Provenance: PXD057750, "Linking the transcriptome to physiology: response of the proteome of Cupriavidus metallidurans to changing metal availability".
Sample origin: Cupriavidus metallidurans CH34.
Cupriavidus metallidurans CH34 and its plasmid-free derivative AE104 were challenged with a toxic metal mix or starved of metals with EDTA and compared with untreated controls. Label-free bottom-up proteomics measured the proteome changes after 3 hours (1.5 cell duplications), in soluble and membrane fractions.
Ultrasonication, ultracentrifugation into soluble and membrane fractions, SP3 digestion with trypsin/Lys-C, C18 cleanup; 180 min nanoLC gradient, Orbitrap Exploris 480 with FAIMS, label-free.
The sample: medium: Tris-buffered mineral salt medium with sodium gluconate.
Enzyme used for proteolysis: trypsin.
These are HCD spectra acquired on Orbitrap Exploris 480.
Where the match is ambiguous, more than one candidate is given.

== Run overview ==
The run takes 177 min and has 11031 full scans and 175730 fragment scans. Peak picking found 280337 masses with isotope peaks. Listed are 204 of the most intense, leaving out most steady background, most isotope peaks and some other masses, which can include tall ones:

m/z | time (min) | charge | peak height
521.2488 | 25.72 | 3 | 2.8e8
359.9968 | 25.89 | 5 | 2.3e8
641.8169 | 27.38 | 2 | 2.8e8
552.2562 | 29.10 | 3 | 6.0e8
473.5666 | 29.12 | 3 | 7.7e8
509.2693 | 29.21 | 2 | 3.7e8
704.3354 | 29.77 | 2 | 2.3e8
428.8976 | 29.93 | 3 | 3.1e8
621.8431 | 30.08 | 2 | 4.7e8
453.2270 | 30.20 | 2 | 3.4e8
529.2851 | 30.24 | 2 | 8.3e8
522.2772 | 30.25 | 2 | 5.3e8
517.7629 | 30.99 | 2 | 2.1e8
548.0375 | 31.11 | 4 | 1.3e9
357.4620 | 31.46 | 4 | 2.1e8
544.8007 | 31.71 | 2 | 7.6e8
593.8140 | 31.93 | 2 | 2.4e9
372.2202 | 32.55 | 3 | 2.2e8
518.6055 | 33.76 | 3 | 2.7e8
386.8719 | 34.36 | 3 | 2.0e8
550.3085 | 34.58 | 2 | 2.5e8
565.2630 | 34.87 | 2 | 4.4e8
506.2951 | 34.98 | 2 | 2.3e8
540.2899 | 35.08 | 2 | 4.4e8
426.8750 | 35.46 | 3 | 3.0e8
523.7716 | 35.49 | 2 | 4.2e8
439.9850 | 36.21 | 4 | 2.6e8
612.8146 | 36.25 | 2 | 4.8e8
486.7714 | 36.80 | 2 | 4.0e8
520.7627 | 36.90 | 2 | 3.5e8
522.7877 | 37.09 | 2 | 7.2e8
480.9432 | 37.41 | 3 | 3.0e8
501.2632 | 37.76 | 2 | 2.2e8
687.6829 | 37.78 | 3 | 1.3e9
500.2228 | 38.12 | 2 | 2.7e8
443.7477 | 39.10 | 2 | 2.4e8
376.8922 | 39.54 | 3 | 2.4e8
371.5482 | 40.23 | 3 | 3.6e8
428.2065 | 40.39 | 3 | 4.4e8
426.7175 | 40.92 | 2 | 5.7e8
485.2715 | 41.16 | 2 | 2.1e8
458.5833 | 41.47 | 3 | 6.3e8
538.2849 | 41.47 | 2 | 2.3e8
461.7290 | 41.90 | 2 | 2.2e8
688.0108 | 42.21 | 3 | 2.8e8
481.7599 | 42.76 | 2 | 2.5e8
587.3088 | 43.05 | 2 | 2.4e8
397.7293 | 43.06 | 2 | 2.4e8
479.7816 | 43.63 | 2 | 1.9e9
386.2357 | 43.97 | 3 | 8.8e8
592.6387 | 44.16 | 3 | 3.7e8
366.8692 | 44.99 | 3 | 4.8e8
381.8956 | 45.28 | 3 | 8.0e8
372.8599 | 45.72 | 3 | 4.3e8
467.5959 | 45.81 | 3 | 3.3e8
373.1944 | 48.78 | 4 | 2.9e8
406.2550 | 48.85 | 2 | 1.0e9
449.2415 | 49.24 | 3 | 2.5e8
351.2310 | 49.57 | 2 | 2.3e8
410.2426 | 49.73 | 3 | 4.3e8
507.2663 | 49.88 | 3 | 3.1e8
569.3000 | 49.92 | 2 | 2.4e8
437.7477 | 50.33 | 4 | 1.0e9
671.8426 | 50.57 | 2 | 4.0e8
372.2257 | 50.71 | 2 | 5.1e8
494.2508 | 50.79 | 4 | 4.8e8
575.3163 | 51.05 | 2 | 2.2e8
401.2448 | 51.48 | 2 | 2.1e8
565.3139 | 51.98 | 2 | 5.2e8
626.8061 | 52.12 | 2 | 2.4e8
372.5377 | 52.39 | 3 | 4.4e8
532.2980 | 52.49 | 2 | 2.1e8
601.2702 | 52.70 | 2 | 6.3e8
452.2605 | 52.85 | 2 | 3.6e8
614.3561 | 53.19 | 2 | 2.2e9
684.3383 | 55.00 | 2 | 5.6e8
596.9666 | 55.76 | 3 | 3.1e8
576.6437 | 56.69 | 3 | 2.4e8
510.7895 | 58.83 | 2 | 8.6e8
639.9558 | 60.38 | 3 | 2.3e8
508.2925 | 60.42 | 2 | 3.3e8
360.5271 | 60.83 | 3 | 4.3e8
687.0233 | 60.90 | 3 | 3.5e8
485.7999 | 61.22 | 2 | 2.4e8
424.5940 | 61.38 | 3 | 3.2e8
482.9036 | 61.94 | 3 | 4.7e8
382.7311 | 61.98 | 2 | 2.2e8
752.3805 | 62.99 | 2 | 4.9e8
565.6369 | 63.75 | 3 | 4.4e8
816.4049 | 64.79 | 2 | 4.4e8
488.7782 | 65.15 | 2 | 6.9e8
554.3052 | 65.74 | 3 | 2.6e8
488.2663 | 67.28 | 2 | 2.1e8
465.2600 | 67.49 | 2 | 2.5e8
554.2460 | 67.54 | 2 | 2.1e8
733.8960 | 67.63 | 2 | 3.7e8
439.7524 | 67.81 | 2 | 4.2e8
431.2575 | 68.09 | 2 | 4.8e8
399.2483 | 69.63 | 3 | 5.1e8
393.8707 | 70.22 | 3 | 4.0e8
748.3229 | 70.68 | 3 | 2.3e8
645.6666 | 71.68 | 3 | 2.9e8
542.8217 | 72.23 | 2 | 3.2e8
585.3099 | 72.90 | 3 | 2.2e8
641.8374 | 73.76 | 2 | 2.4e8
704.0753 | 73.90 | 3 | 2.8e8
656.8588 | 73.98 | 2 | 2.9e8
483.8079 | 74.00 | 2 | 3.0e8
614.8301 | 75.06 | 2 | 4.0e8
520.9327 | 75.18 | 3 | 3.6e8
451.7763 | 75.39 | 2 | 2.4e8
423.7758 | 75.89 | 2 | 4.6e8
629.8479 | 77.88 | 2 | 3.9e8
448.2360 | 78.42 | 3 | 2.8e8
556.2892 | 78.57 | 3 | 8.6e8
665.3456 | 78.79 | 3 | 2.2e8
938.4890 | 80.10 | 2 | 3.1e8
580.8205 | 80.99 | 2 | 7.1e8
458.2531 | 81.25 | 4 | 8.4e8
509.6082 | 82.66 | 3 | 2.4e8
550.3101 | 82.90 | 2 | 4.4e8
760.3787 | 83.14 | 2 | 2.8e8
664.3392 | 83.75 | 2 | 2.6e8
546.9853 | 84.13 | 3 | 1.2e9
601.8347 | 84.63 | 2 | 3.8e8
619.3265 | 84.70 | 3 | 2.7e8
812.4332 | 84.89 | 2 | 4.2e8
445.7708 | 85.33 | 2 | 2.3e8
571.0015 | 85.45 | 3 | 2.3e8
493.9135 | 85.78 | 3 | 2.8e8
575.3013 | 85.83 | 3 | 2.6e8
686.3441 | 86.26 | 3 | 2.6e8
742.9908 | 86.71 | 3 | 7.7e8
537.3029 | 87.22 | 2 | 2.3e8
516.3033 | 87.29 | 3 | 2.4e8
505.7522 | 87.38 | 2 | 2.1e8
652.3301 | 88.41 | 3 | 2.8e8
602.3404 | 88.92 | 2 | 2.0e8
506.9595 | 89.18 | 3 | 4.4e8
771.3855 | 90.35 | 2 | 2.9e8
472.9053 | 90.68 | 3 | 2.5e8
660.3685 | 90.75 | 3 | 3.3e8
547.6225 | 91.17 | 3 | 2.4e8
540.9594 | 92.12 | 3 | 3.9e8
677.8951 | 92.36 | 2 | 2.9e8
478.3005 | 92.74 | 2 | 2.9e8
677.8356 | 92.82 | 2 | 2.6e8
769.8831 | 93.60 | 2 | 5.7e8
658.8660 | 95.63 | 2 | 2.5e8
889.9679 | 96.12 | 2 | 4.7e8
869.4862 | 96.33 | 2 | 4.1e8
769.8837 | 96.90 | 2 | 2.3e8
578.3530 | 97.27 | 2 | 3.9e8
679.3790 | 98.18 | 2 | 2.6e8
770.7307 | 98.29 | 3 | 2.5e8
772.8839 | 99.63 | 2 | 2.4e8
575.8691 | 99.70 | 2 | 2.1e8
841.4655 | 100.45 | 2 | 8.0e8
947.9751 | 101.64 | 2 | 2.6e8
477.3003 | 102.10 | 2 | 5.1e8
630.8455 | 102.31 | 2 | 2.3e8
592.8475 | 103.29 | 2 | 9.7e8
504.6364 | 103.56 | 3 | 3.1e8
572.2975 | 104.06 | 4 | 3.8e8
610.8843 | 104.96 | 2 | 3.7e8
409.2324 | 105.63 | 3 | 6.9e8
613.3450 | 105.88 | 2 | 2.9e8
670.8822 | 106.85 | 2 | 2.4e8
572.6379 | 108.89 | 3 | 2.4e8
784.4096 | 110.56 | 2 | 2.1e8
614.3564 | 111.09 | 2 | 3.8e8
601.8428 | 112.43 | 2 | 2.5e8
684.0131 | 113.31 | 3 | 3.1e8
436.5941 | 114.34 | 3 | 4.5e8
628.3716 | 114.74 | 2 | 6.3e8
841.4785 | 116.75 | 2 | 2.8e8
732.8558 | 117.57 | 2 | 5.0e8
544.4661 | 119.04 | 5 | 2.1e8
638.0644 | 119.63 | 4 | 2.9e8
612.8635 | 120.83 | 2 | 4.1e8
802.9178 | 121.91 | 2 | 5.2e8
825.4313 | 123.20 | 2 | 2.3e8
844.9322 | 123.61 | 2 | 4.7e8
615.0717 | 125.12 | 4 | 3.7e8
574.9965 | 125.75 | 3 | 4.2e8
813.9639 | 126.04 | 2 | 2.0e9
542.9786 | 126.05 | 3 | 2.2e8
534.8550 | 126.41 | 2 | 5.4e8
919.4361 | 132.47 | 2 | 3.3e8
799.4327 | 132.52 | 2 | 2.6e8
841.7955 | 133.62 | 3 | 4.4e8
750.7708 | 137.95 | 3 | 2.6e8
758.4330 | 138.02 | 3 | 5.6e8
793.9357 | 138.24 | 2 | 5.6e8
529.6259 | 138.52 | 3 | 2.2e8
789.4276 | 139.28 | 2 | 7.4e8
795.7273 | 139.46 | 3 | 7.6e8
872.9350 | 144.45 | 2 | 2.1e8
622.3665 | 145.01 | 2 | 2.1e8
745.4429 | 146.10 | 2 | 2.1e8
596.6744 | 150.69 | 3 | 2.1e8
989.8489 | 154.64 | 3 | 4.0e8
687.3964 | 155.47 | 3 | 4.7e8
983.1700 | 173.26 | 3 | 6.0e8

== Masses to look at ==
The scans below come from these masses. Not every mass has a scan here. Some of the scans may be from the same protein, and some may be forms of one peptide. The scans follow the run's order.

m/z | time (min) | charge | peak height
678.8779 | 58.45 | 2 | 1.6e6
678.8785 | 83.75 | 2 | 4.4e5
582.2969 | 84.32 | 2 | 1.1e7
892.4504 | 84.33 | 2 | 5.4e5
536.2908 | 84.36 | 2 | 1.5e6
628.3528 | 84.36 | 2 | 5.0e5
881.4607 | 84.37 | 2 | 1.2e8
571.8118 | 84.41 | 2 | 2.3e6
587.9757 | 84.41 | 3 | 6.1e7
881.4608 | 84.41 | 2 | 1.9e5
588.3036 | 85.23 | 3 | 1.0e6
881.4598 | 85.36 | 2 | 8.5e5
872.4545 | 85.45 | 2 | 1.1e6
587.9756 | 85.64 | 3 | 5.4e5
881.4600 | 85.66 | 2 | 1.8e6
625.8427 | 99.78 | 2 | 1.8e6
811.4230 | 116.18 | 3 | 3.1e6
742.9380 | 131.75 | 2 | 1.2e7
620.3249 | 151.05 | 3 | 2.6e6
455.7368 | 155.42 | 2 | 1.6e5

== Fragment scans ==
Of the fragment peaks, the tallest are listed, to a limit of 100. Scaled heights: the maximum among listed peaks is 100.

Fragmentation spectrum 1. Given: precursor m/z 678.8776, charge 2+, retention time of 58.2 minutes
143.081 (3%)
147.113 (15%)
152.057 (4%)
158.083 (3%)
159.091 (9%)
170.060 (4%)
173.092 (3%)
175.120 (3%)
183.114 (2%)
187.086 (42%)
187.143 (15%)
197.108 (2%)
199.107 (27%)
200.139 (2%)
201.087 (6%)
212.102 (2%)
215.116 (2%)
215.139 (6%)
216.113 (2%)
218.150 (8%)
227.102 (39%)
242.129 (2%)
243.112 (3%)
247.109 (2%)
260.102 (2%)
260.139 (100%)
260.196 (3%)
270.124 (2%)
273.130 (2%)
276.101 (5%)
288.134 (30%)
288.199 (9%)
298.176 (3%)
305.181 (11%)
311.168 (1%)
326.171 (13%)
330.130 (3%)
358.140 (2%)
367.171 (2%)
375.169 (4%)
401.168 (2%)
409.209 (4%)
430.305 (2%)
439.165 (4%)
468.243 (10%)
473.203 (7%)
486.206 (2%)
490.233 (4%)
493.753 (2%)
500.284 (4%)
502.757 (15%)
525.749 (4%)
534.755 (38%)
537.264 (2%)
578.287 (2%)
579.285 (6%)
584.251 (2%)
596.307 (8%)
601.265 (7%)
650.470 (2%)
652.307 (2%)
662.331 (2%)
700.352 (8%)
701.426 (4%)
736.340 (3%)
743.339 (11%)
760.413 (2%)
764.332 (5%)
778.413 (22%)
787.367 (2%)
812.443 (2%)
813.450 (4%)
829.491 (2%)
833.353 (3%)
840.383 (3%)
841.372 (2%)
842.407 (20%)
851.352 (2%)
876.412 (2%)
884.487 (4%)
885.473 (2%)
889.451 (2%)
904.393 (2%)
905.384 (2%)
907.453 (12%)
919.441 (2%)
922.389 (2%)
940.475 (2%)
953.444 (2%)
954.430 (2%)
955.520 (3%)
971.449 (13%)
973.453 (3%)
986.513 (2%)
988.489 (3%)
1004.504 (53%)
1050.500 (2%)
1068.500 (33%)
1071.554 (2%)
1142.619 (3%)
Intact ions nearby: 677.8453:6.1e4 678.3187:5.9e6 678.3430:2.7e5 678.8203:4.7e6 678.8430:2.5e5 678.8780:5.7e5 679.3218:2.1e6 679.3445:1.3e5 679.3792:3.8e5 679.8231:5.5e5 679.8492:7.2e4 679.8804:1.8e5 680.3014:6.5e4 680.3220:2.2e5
Peak assignments: no ion series assigned
ID: unidentified

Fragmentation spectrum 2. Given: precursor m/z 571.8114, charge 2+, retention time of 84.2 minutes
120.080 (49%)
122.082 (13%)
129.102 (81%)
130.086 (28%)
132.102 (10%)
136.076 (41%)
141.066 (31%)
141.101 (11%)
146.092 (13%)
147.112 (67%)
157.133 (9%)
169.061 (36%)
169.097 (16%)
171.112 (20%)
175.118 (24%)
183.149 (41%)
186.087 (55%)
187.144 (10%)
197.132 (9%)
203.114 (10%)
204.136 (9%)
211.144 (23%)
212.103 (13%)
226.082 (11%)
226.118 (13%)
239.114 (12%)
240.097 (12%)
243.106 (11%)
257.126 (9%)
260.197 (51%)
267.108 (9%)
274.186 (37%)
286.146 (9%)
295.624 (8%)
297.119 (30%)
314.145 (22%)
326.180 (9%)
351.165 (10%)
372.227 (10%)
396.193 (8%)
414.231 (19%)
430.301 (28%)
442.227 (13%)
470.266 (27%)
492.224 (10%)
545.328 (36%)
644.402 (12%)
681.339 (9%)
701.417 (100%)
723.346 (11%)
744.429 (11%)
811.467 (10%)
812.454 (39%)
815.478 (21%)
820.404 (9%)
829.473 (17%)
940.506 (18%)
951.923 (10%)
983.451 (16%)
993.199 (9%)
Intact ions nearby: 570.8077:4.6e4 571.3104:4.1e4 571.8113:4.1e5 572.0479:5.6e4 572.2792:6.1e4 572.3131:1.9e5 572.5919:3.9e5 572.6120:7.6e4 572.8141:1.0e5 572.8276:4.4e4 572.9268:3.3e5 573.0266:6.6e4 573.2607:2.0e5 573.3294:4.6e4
Peak assignments: 147.112 (y(1) +K), 260.197 (y(2) +I), 430.301 (y(4) +GI), 545.328 (y(5) +D), 644.402 (y(6) +V), 701.417 (y(7) +G), 829.473 (y(8) +Q), 186.087 (b(2) +AN), 314.145 (b(3) +Q), 129.102 (y(1)-H2O), 130.086 (y(1)-NH3), 811.467 (y(8)-H2O), 812.454 (y(8)-NH3), 940.506 (y(9)-NH3), 470.266 (y(9)-H2O^2), 169.061 (b(2)-NH3), 297.119 (b(3)-NH3), 171.112 (int GI), 257.126 (int QQ)
ID: ANQQGVDGIIK (confidence 0.99)
Protein: ABC-type transporter, auxilary periplasmic component involved in toluene tolerance (ttg2D, Q1LI99)

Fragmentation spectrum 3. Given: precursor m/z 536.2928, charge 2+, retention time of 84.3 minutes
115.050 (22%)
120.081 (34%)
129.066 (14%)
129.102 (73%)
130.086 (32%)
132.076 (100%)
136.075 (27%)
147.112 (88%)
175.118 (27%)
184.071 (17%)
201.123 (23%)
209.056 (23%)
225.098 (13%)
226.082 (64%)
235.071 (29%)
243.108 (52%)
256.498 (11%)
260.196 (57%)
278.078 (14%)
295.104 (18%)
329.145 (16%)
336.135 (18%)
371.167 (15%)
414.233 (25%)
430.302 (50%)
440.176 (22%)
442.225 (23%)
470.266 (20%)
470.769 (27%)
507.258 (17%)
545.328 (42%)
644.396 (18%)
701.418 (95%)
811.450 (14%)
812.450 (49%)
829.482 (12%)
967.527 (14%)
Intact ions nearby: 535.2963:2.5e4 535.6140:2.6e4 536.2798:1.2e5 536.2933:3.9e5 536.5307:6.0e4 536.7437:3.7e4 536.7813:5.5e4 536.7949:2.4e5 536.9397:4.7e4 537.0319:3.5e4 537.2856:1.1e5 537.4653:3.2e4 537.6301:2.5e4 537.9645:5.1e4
Compared with scan 2, the neutral mass is about 71.04 Da lighter. The peaks in common include scan 2's y(1), y(2), y(4), y(5), y(6), y(7) and y(8). Shifted by that mass: that scan's b(3) to 243.108 (b(2) here).
Peak assignments: 147.112 (y(1) +K), 260.196 (y(2) +I), 430.302 (y(4) +GI), 545.328 (y(5) +D), 644.396 (y(6) +V), 701.418 (y(7) +G), 829.482 (y(8) +Q), 243.108 (b(2) +NQ), 371.167 (b(3) +Q), 129.102 (y(1)-H2O), 130.086 (y(1)-NH3), 812.450 (y(8)-NH3), 470.266 (y(9)-H2O^2), 225.098 (b(2)-H2O), 226.082 (b(2)-NH3), 329.145 (int GVDG)
ID: NQQGVDGIIK (confidence 0.99)
Protein: ABC-type transporter, auxilary periplasmic component involved in toluene tolerance (ttg2D, Q1LI99)

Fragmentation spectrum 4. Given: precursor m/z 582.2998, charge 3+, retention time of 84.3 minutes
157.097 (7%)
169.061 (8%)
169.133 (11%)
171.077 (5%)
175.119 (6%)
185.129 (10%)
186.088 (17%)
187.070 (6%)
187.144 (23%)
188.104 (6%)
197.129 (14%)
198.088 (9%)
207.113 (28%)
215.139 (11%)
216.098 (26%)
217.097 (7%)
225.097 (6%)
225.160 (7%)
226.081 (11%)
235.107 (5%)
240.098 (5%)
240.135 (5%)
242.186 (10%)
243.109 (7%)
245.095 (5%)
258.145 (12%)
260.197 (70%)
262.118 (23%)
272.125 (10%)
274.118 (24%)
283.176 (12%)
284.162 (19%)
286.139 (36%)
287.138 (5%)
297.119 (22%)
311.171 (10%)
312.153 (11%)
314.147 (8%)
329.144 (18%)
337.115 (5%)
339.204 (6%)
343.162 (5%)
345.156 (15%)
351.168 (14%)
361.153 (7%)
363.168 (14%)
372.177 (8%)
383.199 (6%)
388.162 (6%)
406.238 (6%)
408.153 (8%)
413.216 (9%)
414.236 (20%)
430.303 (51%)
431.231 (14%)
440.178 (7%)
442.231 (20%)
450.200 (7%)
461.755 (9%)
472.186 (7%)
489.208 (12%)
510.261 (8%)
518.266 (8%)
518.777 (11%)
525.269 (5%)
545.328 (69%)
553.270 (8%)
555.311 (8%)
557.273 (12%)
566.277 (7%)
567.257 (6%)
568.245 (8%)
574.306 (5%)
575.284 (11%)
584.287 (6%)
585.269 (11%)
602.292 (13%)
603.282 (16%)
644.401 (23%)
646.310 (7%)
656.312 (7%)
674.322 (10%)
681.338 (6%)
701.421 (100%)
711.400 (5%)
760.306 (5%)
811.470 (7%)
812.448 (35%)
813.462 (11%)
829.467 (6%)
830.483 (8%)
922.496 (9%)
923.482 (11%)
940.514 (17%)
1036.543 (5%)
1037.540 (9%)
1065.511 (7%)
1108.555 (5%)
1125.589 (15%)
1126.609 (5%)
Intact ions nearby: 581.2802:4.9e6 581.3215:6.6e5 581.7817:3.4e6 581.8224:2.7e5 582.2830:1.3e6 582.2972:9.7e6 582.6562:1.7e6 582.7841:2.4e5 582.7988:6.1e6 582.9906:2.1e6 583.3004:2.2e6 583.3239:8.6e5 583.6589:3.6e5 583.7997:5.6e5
Against scan 2, this peptide measures about 602.27 Da heavier. Shared peaks include that scan's y(2), y(4), y(5), y(6) and y(7).
Peak assignments: 260.197 (y(2) +IK), 187.144 (y(3)^2 +I), 430.303 (y(4) +G), 545.328 (y(5) +D), 644.401 (y(6) +V), 701.421 (y(7) +G), 940.514 (y(9) +Q[-17.0265]Q), 1125.589 (y(11) +AN), 242.186 (y(2)-H2O), 811.470 (y(8)-H2O), 812.448 (y(8)-NH3), 406.238 (y(8)-H2O^2), 922.496 (y(9)-H2O), 923.482 (y(9)-NH3), 461.755 (y(9)-H2O^2), 1036.543 (y(10)-H2O), 518.777 (y(10)-H2O^2), 1108.555 (y(11)-NH3), 274.118 (b(3)-H2O), 388.162 (b(4)-H2O), 489.208 (b(5)-H2O), 602.292 (b(6)-H2O), 603.282 (b(6)-NH3), 674.322 (b(7)-NH3), 157.097 (int GV), 185.129 (int IA), 186.088 (int AN), 188.104 (int NT-CO), 197.129 (int TI-H2O), 198.088 (int NQ[-17.0265]-CO), 207.113 (int SF-CO), 215.139 (int TI), 216.098 (int NT), 217.097 (int SF-H2O), 226.081 (int NQ[-17.0265]), 235.107 (int SF), 240.098 (int Q[-17.0265]Q), 262.118 (int FN), 272.125 (int GVD), 286.139 (int DGI), 297.119 (int ANQ[-17.0265]), 329.144 (int GVDG), 345.156 (int FNT-H2O), 363.168 (int FNT), 450.200 (int SFNT)
ID: GSFNTIANQ[-17.0265]QGVDGIIK (confidence 0.55); else GSFNTIAN[-17.0265]QQGVDGIIK (confidence 0.15)
The doubt is over which residue is modified.
Protein: ABC-type transporter, auxilary periplasmic component involved in toluene tolerance (ttg2D, Q1LI99), if the peptide is right

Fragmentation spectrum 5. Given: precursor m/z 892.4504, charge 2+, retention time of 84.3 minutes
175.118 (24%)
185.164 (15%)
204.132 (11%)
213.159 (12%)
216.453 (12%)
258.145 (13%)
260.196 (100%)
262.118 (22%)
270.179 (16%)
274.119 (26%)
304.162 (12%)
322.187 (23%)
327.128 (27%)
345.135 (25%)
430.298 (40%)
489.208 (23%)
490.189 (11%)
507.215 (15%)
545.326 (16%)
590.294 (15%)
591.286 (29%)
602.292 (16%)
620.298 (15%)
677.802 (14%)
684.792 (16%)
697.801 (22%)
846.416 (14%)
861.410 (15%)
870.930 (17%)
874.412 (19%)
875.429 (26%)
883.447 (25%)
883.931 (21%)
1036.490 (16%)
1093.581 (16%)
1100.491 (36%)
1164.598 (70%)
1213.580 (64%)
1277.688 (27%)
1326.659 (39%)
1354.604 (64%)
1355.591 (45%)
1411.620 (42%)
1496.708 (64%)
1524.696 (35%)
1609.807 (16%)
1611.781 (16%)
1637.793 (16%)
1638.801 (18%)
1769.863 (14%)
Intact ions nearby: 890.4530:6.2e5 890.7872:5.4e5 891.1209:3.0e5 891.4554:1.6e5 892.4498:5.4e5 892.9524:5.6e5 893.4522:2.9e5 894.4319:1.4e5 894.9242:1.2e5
Peak assignments: 260.196 (y(2) +IK), 430.298 (y(4) +GI), 1093.581 (y(10)), 1164.598 (y(11) +A), 1277.688 (y(12) +I), 507.215 (b(5)), 620.298 (b(6) +I), 1354.604 (b(13)), 1411.620 (b(14) +G), 1524.696 (b(15) +I), 1637.793 (b(16) +I), 274.119 (b(3)-H2O), 489.208 (b(5)-H2O), 490.189 (b(5)-NH3), 602.292 (b(6)-H2O), 1100.491 (b(11)-H2O), 1496.708 (a(15)), 883.447 (prec-H2O^2), 883.931 (prec-NH3^2), 262.118 (int FN), 1638.801 (b(16) isotope)
ID: GSFNTIANQQGVDGIIK plus a sodium ion in place of a proton (+21.982 Da), site not determined (confidence 0.40)
Protein: ABC-type transporter, auxilary periplasmic component involved in toluene tolerance (ttg2D, Q1LI99), if the peptide is right

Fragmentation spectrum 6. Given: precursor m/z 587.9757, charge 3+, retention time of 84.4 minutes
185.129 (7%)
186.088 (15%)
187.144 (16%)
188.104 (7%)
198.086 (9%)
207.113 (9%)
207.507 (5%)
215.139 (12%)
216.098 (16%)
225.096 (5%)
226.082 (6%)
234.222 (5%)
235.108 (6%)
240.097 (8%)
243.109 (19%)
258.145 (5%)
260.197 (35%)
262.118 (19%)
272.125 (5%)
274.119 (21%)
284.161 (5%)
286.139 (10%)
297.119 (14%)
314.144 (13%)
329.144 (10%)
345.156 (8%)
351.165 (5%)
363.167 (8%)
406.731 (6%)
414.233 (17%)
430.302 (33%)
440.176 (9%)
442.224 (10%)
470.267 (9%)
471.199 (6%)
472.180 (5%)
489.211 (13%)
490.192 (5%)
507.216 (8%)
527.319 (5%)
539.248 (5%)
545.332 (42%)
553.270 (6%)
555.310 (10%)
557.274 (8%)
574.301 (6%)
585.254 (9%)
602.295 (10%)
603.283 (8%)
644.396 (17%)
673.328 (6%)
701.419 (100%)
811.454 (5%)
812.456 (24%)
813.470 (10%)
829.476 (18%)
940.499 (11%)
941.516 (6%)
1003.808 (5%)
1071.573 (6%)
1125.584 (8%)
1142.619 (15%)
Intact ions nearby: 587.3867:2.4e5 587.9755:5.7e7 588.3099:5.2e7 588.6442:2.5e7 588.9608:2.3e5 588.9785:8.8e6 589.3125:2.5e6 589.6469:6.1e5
Relative to scan 2, this peptide measures about 619.30 Da heavier. The two peak together, so the shorter may have broken off the longer in the ion source. The peaks in common include that scan's y(2), y(4), y(5), y(6), y(7) and y(8).
Peak assignments: 260.197 (y(2) +IK), 187.144 (y(3)^2 +I), 430.302 (y(4) +G), 545.332 (y(5) +D), 644.396 (y(6) +V), 701.419 (y(7) +G), 829.476 (y(8) +Q), 1071.573 (y(10) +NQ), 1142.619 (y(11) +A), 507.216 (b(5)), 527.319 (y(5)-H2O), 812.456 (y(8)-NH3), 406.731 (y(8)-NH3^2), 940.499 (y(9)-NH3), 470.267 (y(9)-H2O^2), 1125.584 (y(11)-NH3), 274.119 (b(3)-H2O), 489.211 (b(5)-H2O), 490.192 (b(5)-NH3), 602.295 (b(6)-H2O), 603.283 (b(6)-NH3), 673.328 (b(7)-H2O), 185.129 (int IA), 186.088 (int AN), 188.104 (int NT-CO), 198.086 (int NT-H2O), 207.113 (int SF-CO), 215.139 (int TI), 216.098 (int NT), 235.108 (int SF), 243.109 (int NQ), 262.118 (int FN), 272.125 (int GVD), 286.139 (int DGI), 314.144 (int ANQ), 329.144 (int GVDG), 345.156 (int FNT-H2O), 363.167 (int FNT)
ID: GSFNTIANQQGVDGIIK (confidence 0.99)
Protein: ABC-type transporter, auxilary periplasmic component involved in toluene tolerance (ttg2D, Q1LI99)

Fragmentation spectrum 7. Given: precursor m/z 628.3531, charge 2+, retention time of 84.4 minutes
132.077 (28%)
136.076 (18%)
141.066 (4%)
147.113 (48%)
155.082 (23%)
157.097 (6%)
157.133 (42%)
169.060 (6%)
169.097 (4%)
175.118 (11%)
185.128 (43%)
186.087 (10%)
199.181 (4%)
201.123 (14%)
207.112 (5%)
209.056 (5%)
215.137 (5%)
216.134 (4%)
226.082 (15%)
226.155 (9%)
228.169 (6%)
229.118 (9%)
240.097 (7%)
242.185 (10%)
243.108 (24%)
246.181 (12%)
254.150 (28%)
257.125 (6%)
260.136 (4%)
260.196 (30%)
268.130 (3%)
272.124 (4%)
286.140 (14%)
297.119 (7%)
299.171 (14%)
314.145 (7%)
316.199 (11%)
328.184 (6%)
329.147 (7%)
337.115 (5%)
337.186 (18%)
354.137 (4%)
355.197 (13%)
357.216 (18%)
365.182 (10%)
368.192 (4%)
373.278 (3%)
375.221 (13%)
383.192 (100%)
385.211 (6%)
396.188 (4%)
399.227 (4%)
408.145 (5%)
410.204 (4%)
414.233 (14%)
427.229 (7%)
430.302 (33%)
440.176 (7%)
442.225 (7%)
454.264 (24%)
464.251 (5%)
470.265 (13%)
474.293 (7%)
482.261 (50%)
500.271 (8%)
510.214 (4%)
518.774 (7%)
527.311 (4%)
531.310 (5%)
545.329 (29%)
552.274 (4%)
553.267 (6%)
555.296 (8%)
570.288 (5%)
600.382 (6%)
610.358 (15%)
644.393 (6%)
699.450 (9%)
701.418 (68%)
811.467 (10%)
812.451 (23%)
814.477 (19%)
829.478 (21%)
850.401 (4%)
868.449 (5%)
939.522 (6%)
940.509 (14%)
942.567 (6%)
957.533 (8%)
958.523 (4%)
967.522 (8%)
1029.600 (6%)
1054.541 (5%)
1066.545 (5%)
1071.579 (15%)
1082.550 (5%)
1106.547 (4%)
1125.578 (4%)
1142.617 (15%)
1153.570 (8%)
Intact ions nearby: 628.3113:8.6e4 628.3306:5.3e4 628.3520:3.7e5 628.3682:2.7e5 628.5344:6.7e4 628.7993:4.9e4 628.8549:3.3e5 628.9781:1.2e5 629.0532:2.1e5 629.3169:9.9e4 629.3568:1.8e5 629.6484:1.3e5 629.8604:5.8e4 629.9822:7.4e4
Against scan 2, this peptide measures about 113.08 Da heavier. The peaks in common include scan 2's y(1), y(2), y(4), y(5), y(6), y(7) and y(8). Shifted by that mass: that scan's b(2) to 299.171 (b(3) here), b(3) to 427.229 (b(4) here).
Peak assignments: 147.113 (y(1) +K), 260.196 (y(2) +I), 373.278 (y(3) +I), 430.302 (y(4) +G), 545.329 (y(5) +D), 644.393 (y(6) +V), 701.418 (y(7) +G), 829.478 (y(8) +Q), 957.533 (y(9) +Q), 1071.579 (y(10) +N), 1142.617 (y(11) +A), 185.128 (b(2) +IA), 299.171 (b(3) +N), 427.229 (b(4) +Q), 242.185 (y(2)-H2O), 811.467 (y(8)-H2O), 812.451 (y(8)-NH3), 939.522 (y(9)-H2O), 940.509 (y(9)-NH3), 470.265 (y(9)-H2O^2), 410.204 (b(4)-NH3), 157.133 (a(2)), 272.124 (int GVD), 286.140 (int DGI), 314.145 (int ANQ), 329.147 (int GVDG), 385.211 (int VDGI)
ID: IANQQGVDGIIK (confidence 0.99)
Protein: ABC-type transporter, auxilary periplasmic component involved in toluene tolerance (ttg2D, Q1LI99)

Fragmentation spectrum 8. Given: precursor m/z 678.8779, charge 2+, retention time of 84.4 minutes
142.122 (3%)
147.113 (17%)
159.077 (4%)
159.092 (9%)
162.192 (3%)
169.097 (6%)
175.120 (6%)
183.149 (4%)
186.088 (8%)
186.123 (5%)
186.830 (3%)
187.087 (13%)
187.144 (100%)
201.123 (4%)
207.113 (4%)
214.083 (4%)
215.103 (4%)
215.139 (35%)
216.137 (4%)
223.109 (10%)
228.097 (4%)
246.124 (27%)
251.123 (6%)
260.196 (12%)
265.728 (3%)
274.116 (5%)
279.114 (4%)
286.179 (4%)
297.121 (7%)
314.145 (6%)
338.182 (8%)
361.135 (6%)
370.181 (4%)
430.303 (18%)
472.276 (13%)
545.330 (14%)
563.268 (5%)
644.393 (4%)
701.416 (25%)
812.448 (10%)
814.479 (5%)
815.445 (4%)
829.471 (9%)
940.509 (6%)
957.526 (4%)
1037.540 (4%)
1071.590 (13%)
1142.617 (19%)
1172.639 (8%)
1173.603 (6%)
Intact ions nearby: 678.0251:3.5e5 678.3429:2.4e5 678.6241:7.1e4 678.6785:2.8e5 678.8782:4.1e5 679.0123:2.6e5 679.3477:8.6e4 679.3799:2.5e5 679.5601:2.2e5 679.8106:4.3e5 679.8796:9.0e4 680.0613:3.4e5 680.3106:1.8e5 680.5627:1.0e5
Compared with scan 7, this peptide measures about 101.05 Da heavier. Recurring here: that scan's y(4), y(5), y(6), y(7), y(8), y(9), y(10) and y(11). Moved by the same mass: scan 7's b(2) to 286.179 (b(3) here).
Peak assignments: 147.113 (y(1) +K), 260.196 (y(2) +I), 430.303 (y(4) +GI), 545.330 (y(5) +D), 644.393 (y(6) +V), 701.416 (y(7) +G), 829.471 (y(8) +Q), 957.526 (y(9) +Q), 1071.590 (y(10) +N), 1142.617 (y(11) +A), 215.139 (b(2) +TI), 286.179 (b(3) +A), 812.448 (y(8)-NH3), 940.509 (y(9)-NH3), 187.144 (a(2)), 186.088 (int AN), 215.103 (int VD), 314.145 (int ANQ)
ID: TIANQQGVDGIIK (confidence 0.99)
Protein: ABC-type transporter, auxilary periplasmic component involved in toluene tolerance (ttg2D, Q1LI99)

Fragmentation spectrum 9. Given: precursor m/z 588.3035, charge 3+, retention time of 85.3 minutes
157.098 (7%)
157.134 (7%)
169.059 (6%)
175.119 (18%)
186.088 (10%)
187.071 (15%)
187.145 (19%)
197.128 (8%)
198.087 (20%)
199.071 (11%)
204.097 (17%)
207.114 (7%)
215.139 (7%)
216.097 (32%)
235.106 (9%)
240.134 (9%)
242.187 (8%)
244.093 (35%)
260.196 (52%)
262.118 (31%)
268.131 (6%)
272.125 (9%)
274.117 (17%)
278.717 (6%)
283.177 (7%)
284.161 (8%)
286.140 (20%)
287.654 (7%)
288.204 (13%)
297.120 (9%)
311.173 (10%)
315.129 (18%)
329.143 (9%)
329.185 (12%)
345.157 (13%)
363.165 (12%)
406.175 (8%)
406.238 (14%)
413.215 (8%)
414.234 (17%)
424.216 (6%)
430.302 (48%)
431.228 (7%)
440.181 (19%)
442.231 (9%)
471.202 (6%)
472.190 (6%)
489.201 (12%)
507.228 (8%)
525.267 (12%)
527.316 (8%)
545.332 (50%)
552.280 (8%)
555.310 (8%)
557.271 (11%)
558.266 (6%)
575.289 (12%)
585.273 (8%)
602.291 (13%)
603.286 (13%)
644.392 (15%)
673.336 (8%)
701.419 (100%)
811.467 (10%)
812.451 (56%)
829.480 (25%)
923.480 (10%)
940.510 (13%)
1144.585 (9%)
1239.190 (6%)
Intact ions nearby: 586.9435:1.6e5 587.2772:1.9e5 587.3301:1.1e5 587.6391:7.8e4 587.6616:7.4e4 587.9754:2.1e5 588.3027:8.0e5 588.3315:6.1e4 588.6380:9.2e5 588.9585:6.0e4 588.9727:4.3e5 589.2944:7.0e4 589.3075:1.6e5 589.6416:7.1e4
Compared with scan 6, the neutral mass is about 0.98 Da heavier. Shared peaks include scan 6's b(5), y(2), y(3)^2, y(4), y(5), y(6), y(7) and y(8).
Peak assignments: 260.196 (y(2) +IK), 187.145 (y(3)^2 +I), 430.302 (y(4) +G), 545.332 (y(5) +D), 644.392 (y(6) +V), 701.419 (y(7) +G), 829.480 (y(8) +Q), 406.175 (b(4)), 507.228 (b(5) +T), 242.187 (y(2)-H2O), 527.316 (y(5)-H2O), 811.467 (y(8)-H2O), 812.451 (y(8)-NH3), 406.238 (y(8)-H2O^2), 940.510 (y(9)-NH3), 274.117 (b(3)-H2O), 489.201 (b(5)-H2O), 602.291 (b(6)-H2O), 603.286 (b(6)-NH3), 673.336 (b(7)-H2O), 157.098 (int GV), 186.088 (int QG), 187.071 (int AN[+0.9840]), 197.128 (int TI-H2O), 198.087 (int NT-H2O), 207.114 (int SF-CO), 215.139 (int TI), 216.097 (int NT), 235.106 (int SF), 244.093 (int N[+0.9840]Q), 262.118 (int FN), 272.125 (int GVD), 286.140 (int DGI), 311.173 (int NTI-H2O), 315.129 (int AN[+0.9840]Q), 329.185 (int NTI), 345.157 (int FNT-H2O), 363.165 (int FNT), 413.215 (int QQGV)
ID: GSFNTIAN[+0.9840]QQGVDGIIK (confidence 0.80); else GSFNTIANQ[+0.9840]QGVDGIIK (confidence 0.10)
Protein: ABC-type transporter, auxilary periplasmic component involved in toluene tolerance (ttg2D, Q1LI99)

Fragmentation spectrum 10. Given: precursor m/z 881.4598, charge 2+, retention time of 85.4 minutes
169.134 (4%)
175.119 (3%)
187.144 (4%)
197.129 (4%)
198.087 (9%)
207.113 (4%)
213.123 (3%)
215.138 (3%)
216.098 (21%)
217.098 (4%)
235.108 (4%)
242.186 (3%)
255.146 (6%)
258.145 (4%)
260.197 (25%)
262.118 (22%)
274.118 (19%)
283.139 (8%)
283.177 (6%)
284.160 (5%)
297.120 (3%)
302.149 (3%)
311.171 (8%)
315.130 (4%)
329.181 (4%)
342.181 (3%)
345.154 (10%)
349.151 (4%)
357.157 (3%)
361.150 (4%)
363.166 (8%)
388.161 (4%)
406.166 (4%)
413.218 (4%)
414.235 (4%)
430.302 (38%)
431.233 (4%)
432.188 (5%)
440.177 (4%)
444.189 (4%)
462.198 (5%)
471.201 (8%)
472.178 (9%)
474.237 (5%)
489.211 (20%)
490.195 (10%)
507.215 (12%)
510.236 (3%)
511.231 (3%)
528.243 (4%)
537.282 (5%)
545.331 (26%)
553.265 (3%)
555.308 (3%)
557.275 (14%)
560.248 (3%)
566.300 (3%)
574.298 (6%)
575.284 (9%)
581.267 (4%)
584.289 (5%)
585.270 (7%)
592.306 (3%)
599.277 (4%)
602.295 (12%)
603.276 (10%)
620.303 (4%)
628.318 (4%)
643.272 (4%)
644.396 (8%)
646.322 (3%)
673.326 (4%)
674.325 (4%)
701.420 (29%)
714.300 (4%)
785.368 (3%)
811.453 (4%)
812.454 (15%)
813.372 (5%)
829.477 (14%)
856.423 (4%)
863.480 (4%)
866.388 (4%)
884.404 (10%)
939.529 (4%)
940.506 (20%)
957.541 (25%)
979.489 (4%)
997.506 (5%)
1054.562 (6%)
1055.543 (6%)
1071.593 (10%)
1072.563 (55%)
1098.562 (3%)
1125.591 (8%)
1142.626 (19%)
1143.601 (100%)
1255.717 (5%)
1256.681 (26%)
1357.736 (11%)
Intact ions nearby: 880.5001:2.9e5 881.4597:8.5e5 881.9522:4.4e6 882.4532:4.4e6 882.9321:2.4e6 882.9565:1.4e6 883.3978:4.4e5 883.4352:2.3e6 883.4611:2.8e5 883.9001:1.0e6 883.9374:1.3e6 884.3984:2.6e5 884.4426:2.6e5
Same neutral mass as scan 6, in a different charge state. The peaks in common include that scan's y(2), y(4), y(5), y(6), y(7), y(8), y(10) and y(11).
Peak assignments: 260.197 (y(2) +IK), 430.302 (y(4) +GI), 545.331 (y(5) +D), 644.396 (y(6) +V), 701.420 (y(7) +G), 829.477 (y(8) +Q), 957.541 (y(9) +Q), 1071.593 (y(10) +N), 1142.626 (y(11) +A), 1255.717 (y(12) +I), 406.166 (b(4)), 507.215 (b(5) +T), 620.303 (b(6) +I), 242.186 (y(2)-H2O), 811.453 (y(8)-H2O), 812.454 (y(8)-NH3), 939.529 (y(9)-H2O), 940.506 (y(9)-NH3), 1054.562 (y(10)-NH3), 1125.591 (y(11)-NH3), 274.118 (b(3)-H2O), 388.161 (b(4)-H2O), 489.211 (b(5)-H2O), 490.195 (b(5)-NH3), 602.295 (b(6)-H2O), 603.276 (b(6)-NH3), 673.326 (b(7)-H2O), 674.325 (b(7)-NH3), 592.306 (a(6)), 311.171 (int NTI-H2O), 329.181 (int NTI), 345.154 (int FNT-H2O), 349.151 (int SFN), 363.166 (int FNT)
ID: GSFNTIANQQGVDGIIK (confidence 0.99)
Protein: ABC-type transporter, auxilary periplasmic component involved in toluene tolerance (ttg2D, Q1LI99)

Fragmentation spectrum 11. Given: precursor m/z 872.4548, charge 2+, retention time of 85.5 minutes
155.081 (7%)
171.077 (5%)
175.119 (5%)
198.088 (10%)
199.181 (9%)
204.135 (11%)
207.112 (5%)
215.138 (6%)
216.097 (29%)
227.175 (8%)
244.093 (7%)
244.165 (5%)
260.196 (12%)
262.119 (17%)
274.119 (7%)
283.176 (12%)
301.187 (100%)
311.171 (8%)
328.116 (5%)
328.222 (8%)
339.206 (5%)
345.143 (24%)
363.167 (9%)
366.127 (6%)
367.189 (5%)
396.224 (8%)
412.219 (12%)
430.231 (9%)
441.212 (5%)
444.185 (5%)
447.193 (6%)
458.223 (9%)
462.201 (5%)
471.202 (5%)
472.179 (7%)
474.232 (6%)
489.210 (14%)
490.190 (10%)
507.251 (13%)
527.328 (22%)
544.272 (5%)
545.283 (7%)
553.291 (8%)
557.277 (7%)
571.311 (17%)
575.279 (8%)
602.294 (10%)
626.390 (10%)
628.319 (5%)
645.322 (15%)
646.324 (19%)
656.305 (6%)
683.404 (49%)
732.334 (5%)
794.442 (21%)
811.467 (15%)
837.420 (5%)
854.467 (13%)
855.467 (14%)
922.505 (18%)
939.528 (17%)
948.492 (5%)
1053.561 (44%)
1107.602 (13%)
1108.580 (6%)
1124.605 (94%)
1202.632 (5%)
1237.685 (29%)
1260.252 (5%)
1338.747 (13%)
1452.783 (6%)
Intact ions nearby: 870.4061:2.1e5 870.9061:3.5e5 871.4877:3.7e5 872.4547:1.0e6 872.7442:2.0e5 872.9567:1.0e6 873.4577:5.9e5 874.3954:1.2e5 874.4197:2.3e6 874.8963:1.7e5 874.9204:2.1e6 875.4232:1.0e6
Relative to scan 10, the neutral mass is about 18.01 Da lighter. The peaks in common include scan 10's y(2). Moved by the same mass: that scan's y(5) to 527.328, y(6) to 626.390, y(7) to 683.404, y(8) to 811.467, y(9) to 939.528.
Peak assignments: 260.196 (y(2) +IK), 527.328 (y(5) +D[-18.0106]GI), 626.390 (y(6) +V), 683.404 (y(7) +G), 811.467 (y(8) +Q), 939.528 (y(9) +Q), 1053.561 (y(10) +N), 1124.605 (y(11) +A), 1237.685 (y(12) +I), 1338.747 (y(13) +T), 1452.783 (y(14) +N), 794.442 (y(8)-NH3), 922.505 (y(9)-NH3), 274.119 (b(3)-H2O), 489.210 (b(5)-H2O), 490.190 (b(5)-NH3), 602.294 (b(6)-H2O), 198.088 (int NT-H2O), 199.181 (int II-CO), 215.138 (int TI), 216.097 (int NT), 227.175 (int II), 262.119 (int FN), 363.167 (int FNT)
ID: GSFNTIANQQGVD[-18.0106]GIIK (confidence 0.85)
Protein: ABC-type transporter, auxilary periplasmic component involved in toluene tolerance (ttg2D, Q1LI99)

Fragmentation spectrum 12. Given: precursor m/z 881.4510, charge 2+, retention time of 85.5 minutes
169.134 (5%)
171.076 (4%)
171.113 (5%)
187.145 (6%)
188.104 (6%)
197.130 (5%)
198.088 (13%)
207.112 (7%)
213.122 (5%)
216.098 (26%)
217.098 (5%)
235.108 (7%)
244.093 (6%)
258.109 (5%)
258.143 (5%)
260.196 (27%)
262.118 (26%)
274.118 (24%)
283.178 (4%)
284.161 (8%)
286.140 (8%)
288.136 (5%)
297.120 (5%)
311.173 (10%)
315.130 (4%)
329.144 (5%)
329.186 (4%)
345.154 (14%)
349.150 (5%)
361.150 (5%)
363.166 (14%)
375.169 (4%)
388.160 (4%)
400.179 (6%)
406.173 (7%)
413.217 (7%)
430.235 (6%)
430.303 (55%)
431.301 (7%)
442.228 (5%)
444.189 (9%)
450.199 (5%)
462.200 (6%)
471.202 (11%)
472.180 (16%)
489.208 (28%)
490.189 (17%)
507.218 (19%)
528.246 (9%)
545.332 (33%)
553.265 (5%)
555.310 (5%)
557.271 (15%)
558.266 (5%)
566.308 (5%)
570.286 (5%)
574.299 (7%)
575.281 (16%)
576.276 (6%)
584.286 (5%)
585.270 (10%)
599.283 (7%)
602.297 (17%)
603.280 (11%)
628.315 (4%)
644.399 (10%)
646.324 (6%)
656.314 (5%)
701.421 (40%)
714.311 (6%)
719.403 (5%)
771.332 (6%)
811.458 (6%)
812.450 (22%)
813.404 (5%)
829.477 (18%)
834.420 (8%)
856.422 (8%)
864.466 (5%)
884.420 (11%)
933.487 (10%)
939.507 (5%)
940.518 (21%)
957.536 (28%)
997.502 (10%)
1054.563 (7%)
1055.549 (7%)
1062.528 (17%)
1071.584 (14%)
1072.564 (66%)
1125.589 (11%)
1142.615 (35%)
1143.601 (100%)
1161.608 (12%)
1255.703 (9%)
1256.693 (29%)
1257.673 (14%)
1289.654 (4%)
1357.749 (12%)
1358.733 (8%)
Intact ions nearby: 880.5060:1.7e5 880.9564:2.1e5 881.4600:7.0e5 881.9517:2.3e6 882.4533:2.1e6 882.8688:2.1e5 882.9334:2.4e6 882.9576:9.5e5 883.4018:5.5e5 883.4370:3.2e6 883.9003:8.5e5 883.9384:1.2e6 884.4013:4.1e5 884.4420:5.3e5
Same precursor as scan 10 and at about the same time. The peaks in common include scan 10's y(5), y(6), y(7), y(8), y(9), y(10), y(11) and y(12).
Peak assignments: 260.196 (y(2) +IK), 430.303 (y(4) +GI), 545.332 (y(5) +D), 644.399 (y(6) +V), 701.421 (y(7) +G), 829.477 (y(8) +Q), 957.536 (y(9) +Q), 1071.584 (y(10) +N), 1142.615 (y(11) +A), 1255.703 (y(12) +I), 406.173 (b(4)), 507.218 (b(5) +T), 811.458 (y(8)-H2O), 812.450 (y(8)-NH3), 940.518 (y(9)-NH3), 1054.563 (y(10)-NH3), 1125.589 (y(11)-NH3), 274.118 (b(3)-H2O), 388.160 (b(4)-H2O), 489.208 (b(5)-H2O), 490.189 (b(5)-NH3), 602.297 (b(6)-H2O), 603.280 (b(6)-NH3), 286.140 (int DGI), 329.144 (int GVDG), 345.154 (int FNT-H2O), 349.150 (int SFN), 363.166 (int FNT), 413.217 (int QQGV), 450.199 (int SFNT)
ID: GSFNTIANQQGVDGIIK (confidence 0.90)
Protein: ABC-type transporter, auxilary periplasmic component involved in toluene tolerance (ttg2D, Q1LI99)

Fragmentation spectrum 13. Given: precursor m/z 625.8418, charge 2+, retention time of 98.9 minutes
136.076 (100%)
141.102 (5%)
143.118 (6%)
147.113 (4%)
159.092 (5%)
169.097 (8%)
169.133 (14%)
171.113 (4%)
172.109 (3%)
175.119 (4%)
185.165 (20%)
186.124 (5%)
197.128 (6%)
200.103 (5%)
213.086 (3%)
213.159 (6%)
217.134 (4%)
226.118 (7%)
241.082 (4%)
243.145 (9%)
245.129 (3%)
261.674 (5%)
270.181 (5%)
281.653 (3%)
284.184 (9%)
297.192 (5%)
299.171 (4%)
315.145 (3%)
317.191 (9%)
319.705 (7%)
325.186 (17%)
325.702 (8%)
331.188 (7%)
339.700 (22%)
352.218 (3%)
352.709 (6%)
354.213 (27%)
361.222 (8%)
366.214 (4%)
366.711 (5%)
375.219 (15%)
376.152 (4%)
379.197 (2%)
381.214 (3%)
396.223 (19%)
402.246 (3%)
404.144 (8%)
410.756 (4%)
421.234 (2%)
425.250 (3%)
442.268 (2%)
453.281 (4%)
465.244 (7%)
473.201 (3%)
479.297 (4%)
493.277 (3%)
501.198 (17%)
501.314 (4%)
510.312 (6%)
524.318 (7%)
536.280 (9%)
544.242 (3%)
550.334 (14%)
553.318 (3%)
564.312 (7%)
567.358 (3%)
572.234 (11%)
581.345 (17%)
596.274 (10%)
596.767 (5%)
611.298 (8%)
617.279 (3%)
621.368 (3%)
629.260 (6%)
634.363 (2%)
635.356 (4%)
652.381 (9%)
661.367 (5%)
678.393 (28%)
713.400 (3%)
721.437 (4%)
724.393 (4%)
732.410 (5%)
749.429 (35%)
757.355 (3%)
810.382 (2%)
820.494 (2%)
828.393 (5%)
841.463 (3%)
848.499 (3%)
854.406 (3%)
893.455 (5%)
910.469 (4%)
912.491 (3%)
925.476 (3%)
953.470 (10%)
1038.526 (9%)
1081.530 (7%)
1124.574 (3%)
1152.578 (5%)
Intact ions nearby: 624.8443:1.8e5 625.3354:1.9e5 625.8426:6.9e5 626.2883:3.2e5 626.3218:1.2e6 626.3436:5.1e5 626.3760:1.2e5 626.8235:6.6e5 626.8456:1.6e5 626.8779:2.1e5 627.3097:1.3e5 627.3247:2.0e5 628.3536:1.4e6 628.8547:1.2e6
Peak assignments: 147.113 (y(1) +K), 381.214 (y(3) +AY), 611.298 (y(5) +TE), 724.393 (y(6) +L), 910.469 (y(7) +W), 1038.526 (y(9) +GA), 213.159 (b(2) +VL), 270.181 (b(3) +G), 185.165 (a(2)), 315.145 (int GAW), 136.076 (immonium Y), 159.092 (immonium W)
ID: VLGAWLTEAYK (confidence 0.70)
Protein: ABC-type transporter, auxilary periplasmic component involved in toluene tolerance (ttg2D, Q1LI99), if the peptide is right

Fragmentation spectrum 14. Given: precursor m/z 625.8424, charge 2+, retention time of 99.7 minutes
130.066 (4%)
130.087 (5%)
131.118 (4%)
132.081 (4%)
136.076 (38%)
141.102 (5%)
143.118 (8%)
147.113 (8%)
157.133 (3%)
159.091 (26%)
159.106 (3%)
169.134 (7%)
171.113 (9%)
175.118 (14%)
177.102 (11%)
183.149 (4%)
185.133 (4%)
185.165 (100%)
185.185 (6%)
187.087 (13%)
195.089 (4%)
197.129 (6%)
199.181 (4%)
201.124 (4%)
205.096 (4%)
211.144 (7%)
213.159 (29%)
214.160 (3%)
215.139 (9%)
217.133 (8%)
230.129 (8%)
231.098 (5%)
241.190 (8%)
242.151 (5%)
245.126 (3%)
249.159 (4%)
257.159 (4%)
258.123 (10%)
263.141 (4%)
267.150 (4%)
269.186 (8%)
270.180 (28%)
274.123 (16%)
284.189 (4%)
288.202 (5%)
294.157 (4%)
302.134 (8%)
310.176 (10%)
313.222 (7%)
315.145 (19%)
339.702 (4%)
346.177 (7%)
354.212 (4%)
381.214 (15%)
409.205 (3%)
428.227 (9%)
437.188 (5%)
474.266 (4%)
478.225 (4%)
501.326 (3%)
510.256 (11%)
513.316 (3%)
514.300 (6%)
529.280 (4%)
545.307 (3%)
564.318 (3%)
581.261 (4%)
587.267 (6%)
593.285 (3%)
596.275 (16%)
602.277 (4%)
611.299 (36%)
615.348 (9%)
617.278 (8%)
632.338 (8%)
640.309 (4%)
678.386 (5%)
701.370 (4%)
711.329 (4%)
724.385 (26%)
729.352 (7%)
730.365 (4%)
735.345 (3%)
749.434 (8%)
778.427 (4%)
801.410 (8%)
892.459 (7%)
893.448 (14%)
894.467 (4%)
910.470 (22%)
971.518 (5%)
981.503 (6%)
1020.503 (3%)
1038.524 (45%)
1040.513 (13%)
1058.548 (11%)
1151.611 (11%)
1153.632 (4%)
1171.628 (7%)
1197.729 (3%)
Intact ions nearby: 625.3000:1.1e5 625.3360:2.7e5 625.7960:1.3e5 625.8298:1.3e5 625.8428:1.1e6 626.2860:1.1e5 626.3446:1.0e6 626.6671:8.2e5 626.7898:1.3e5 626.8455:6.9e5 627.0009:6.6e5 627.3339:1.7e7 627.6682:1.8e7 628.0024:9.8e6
Peak assignments: 147.113 (y(1) +K), 310.176 (y(2) +Y), 381.214 (y(3) +A), 510.256 (y(4) +E), 611.299 (y(5) +T), 724.385 (y(6) +L), 910.470 (y(7) +W), 981.503 (y(8) +A), 1038.524 (y(9) +G), 1151.611 (y(10) +L), 213.159 (b(2) +VL), 270.180 (b(3) +G), 130.087 (y(1)-NH3), 892.459 (y(7)-H2O), 893.448 (y(7)-NH3), 185.165 (a(2)), 143.118 (int LG-CO), 171.113 (int LG), 197.129 (int LT-H2O), 215.139 (int LT), 230.129 (int AW-CO), 231.098 (int TE), 242.151 (int LGA), 258.123 (int AW), 302.134 (int TEA), 315.145 (int GAW), 428.227 (int LGAW), 136.076 (immonium Y), 159.091 (immonium W)
ID: VLGAWLTEAYK (confidence 0.99)
Protein: ABC-type transporter, auxilary periplasmic component involved in toluene tolerance (ttg2D, Q1LI99)

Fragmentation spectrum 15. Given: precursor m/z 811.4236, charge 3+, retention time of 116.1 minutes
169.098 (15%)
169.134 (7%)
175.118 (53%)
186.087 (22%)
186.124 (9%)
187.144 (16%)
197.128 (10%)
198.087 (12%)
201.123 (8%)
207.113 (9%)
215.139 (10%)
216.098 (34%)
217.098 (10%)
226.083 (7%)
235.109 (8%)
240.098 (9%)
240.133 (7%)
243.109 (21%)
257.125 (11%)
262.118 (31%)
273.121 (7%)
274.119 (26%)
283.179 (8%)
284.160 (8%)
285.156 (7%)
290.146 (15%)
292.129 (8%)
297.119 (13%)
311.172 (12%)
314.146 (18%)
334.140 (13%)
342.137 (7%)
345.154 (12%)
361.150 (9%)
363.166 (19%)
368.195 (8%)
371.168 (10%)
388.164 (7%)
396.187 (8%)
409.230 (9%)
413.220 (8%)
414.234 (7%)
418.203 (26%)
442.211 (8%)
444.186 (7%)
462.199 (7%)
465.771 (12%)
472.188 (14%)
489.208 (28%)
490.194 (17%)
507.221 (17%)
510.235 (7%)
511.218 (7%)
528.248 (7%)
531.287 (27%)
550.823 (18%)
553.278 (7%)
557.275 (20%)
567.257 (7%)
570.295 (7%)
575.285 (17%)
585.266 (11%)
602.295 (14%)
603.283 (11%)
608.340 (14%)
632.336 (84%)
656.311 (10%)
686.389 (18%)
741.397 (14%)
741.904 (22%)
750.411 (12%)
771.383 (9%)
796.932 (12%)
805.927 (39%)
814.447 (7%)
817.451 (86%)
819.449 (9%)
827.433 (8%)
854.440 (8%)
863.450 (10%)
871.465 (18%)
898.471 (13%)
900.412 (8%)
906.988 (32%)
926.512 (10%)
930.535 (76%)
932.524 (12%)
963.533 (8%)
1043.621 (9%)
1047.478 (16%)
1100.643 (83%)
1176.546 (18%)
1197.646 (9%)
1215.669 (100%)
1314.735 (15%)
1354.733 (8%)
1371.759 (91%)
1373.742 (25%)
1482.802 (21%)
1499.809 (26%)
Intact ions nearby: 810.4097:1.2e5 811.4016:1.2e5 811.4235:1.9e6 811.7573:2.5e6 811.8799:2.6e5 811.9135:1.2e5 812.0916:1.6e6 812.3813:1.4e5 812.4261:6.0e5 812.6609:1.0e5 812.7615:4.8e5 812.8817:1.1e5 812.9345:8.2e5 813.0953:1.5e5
Relative to scan 6, the neutral mass is about 670.34 Da heavier. Shared peaks include that scan's b(5). Shifted by that mass: that scan's y(2) to 930.535 (y(7) here), y(4) to 1100.643 (y(9) here), y(5) to 1215.669 (y(10) here), y(6) to 1314.735 (y(11) here), y(7) to 1371.759 (y(12) here).
Peak assignments: 175.118 (y(1) +R), 290.146 (y(2) +D), 418.203 (y(3) +Q), 531.287 (y(4) +L), 632.336 (y(5) +T), 817.451 (y(6) +K[+57.0215]), 409.230 (y(6)^2), 930.535 (y(7) +I), 465.771 (y(7)^2), 1043.621 (y(8) +I), 1100.643 (y(9) +G), 550.823 (y(9)^2), 1215.669 (y(10) +D), 608.340 (y(10)^2), 1314.735 (y(11) +V), 1371.759 (y(12) +G), 686.389 (y(12)^2), 1499.809 (y(13) +Q), 750.411 (y(13)^2), 814.447 (y(14)^2 +Q), 871.465 (y(15)^2 +N), 906.988 (y(16)^2 +A), 963.533 (y(17)^2 +I), 292.129 (b(3) +GSF), 507.221 (b(5) +NT), 273.121 (y(2)-NH3), 1197.646 (y(10)-H2O), 1354.733 (y(12)-NH3), 1482.802 (y(13)-NH3), 741.397 (y(13)-H2O^2), 741.904 (y(13)-NH3^2), 805.927 (y(14)-NH3^2), 898.471 (y(16)-NH3^2), 274.119 (b(3)-H2O), 388.164 (b(4)-H2O), 489.208 (b(5)-H2O), 490.194 (b(5)-NH3), 602.295 (b(6)-H2O), 603.283 (b(6)-NH3), 186.087 (int AN), 187.144 (int TI-CO), 197.128 (int TI-H2O), 198.087 (int NT-H2O), 207.113 (int SF-CO), 215.139 (int TI), 216.098 (int NT), 217.098 (int SF-H2O), 235.109 (int SF), 243.109 (int NQ), 257.125 (int QQ), 262.118 (int FN), 285.156 (int QGV), 314.146 (int ANQ), 345.154 (int FNT-H2O), 363.166 (int FNT), 371.168 (int NQQ)
ID: GSFNTIANQQGVDGIIK[+57.0215]TLQDR (confidence 0.90)
Protein: ABC-type transporter, auxilary periplasmic component involved in toluene tolerance (ttg2D, Q1LI99)

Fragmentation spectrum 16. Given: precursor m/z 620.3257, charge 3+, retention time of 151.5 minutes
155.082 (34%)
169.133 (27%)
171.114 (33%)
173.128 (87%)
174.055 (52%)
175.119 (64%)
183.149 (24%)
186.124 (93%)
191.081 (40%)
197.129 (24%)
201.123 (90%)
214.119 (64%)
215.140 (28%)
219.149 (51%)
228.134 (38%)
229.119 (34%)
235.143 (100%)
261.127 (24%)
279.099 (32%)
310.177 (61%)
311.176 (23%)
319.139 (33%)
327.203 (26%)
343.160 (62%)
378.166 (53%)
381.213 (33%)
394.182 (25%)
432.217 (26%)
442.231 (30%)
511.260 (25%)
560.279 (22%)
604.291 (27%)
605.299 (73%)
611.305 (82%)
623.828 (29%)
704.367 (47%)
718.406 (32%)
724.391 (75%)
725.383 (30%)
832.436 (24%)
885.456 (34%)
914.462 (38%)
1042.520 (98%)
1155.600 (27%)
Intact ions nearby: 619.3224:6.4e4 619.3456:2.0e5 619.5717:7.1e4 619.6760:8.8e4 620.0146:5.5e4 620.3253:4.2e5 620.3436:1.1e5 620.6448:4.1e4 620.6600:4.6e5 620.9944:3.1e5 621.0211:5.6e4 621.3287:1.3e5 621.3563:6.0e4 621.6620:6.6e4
Relative to scan 14, this peptide measures about 608.29 Da heavier. The peaks in common include scan 14's y(2), y(3), y(5) and y(6).
Peak assignments: 310.177 (y(2) +YK), 381.213 (y(3) +A), 611.305 (y(5) +TE), 724.391 (y(6) +L), 914.462 (y(7) +W[+3.9949]), 1042.520 (y(9) +GA), 1155.600 (y(10) +L), 378.166 (b(3) +VYD), 605.299 (b(5) +IN), 704.367 (b(6) +V), 235.143 (a(2)), 319.139 (int GAW[+3.9949]), 327.203 (int INV), 343.160 (int DIN), 442.231 (int DINV)
ID: VYDINVLGAW[+3.9949]LTEAYK (confidence 0.90)
Protein: ABC-type transporter, auxilary periplasmic component involved in toluene tolerance (ttg2D, Q1LI99)

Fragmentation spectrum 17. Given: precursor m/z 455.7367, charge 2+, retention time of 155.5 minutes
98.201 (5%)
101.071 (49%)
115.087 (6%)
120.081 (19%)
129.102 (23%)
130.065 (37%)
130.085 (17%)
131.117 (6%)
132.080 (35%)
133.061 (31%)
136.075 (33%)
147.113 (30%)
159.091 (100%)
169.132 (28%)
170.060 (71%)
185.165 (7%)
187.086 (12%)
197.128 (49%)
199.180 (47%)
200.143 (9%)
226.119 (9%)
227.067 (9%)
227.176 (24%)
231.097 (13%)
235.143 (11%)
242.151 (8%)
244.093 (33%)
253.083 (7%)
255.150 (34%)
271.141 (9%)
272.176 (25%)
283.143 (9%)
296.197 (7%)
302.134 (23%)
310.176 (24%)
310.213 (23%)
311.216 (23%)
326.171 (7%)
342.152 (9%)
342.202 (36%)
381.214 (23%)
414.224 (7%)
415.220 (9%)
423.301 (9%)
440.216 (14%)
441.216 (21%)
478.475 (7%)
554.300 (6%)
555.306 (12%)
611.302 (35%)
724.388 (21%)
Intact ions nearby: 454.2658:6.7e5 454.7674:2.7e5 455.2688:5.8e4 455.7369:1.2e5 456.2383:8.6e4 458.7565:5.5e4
Compared with scan 14, this peptide measures about 340.21 Da lighter. The peaks in common include scan 14's y(1), y(2), y(3), y(5) and y(6).
Peak assignments: 147.113 (y(1) +K), 310.176 (y(2) +Y), 381.214 (y(3) +A), 611.302 (y(5) +TE), 724.388 (y(6) +L), 129.102 (y(1)-H2O), 130.085 (y(1)-NH3), 272.176 (a(2)), 302.134 (int TEA), 415.220 (int LTEA), 136.075 (immonium Y), 159.091 (immonium W)
ID: WLTEAYK (confidence 0.99)
Protein: ABC-type transporter, auxilary periplasmic component involved in toluene tolerance (ttg2D, Q1LI99)

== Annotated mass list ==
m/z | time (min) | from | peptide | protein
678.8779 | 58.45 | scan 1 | unassigned | -
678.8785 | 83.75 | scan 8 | TIANQQGVDGIIK | ttg2D
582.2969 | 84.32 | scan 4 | GSFNTIANQ[-17.0265]QGVDGIIK (uncertain) | ttg2D, if the peptide is right
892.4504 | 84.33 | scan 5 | GSFNTIANQQGVDGIIK, carrying a sodium ion in place of a proton (+21.982 Da) at an undetermined site (only a guess) | ttg2D, if the peptide is right
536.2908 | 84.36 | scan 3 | NQQGVDGIIK | ttg2D
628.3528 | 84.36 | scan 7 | IANQQGVDGIIK | ttg2D
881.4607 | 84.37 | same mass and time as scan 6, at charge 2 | GSFNTIANQQGVDGIIK | ttg2D
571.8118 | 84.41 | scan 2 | ANQQGVDGIIK | ttg2D
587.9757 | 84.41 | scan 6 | GSFNTIANQQGVDGIIK | ttg2D
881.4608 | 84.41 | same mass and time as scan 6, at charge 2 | GSFNTIANQQGVDGIIK | ttg2D
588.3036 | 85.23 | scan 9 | GSFNTIAN[+0.9840]QQGVDGIIK (uncertain) | ttg2D
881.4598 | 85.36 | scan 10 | GSFNTIANQQGVDGIIK | ttg2D
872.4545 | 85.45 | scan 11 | GSFNTIANQQGVD[-18.0106]GIIK | ttg2D
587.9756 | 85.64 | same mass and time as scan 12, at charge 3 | GSFNTIANQQGVDGIIK | ttg2D
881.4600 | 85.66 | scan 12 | GSFNTIANQQGVDGIIK | ttg2D
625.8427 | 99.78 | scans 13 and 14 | VLGAWLTEAYK | ttg2D
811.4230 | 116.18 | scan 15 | GSFNTIANQQGVDGIIK[+57.0215]TLQDR | ttg2D
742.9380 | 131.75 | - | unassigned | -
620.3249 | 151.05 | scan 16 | VYDINVLGAW[+3.9949]LTEAYK | ttg2D
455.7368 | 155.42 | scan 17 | WLTEAYK | ttg2D

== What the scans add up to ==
- Scans 2, 3, 6, 7, 8, 9, 10, 11, 12, 14, 15, 16 and 17: 9 peptides of ABC-type transporter, auxilary periplasmic component involved in toluene tolerance (ttg2D, Q1LI99). These scans cover residues 162-199 of its 208 residues. Scans 4, 5 and 13 may belong here too.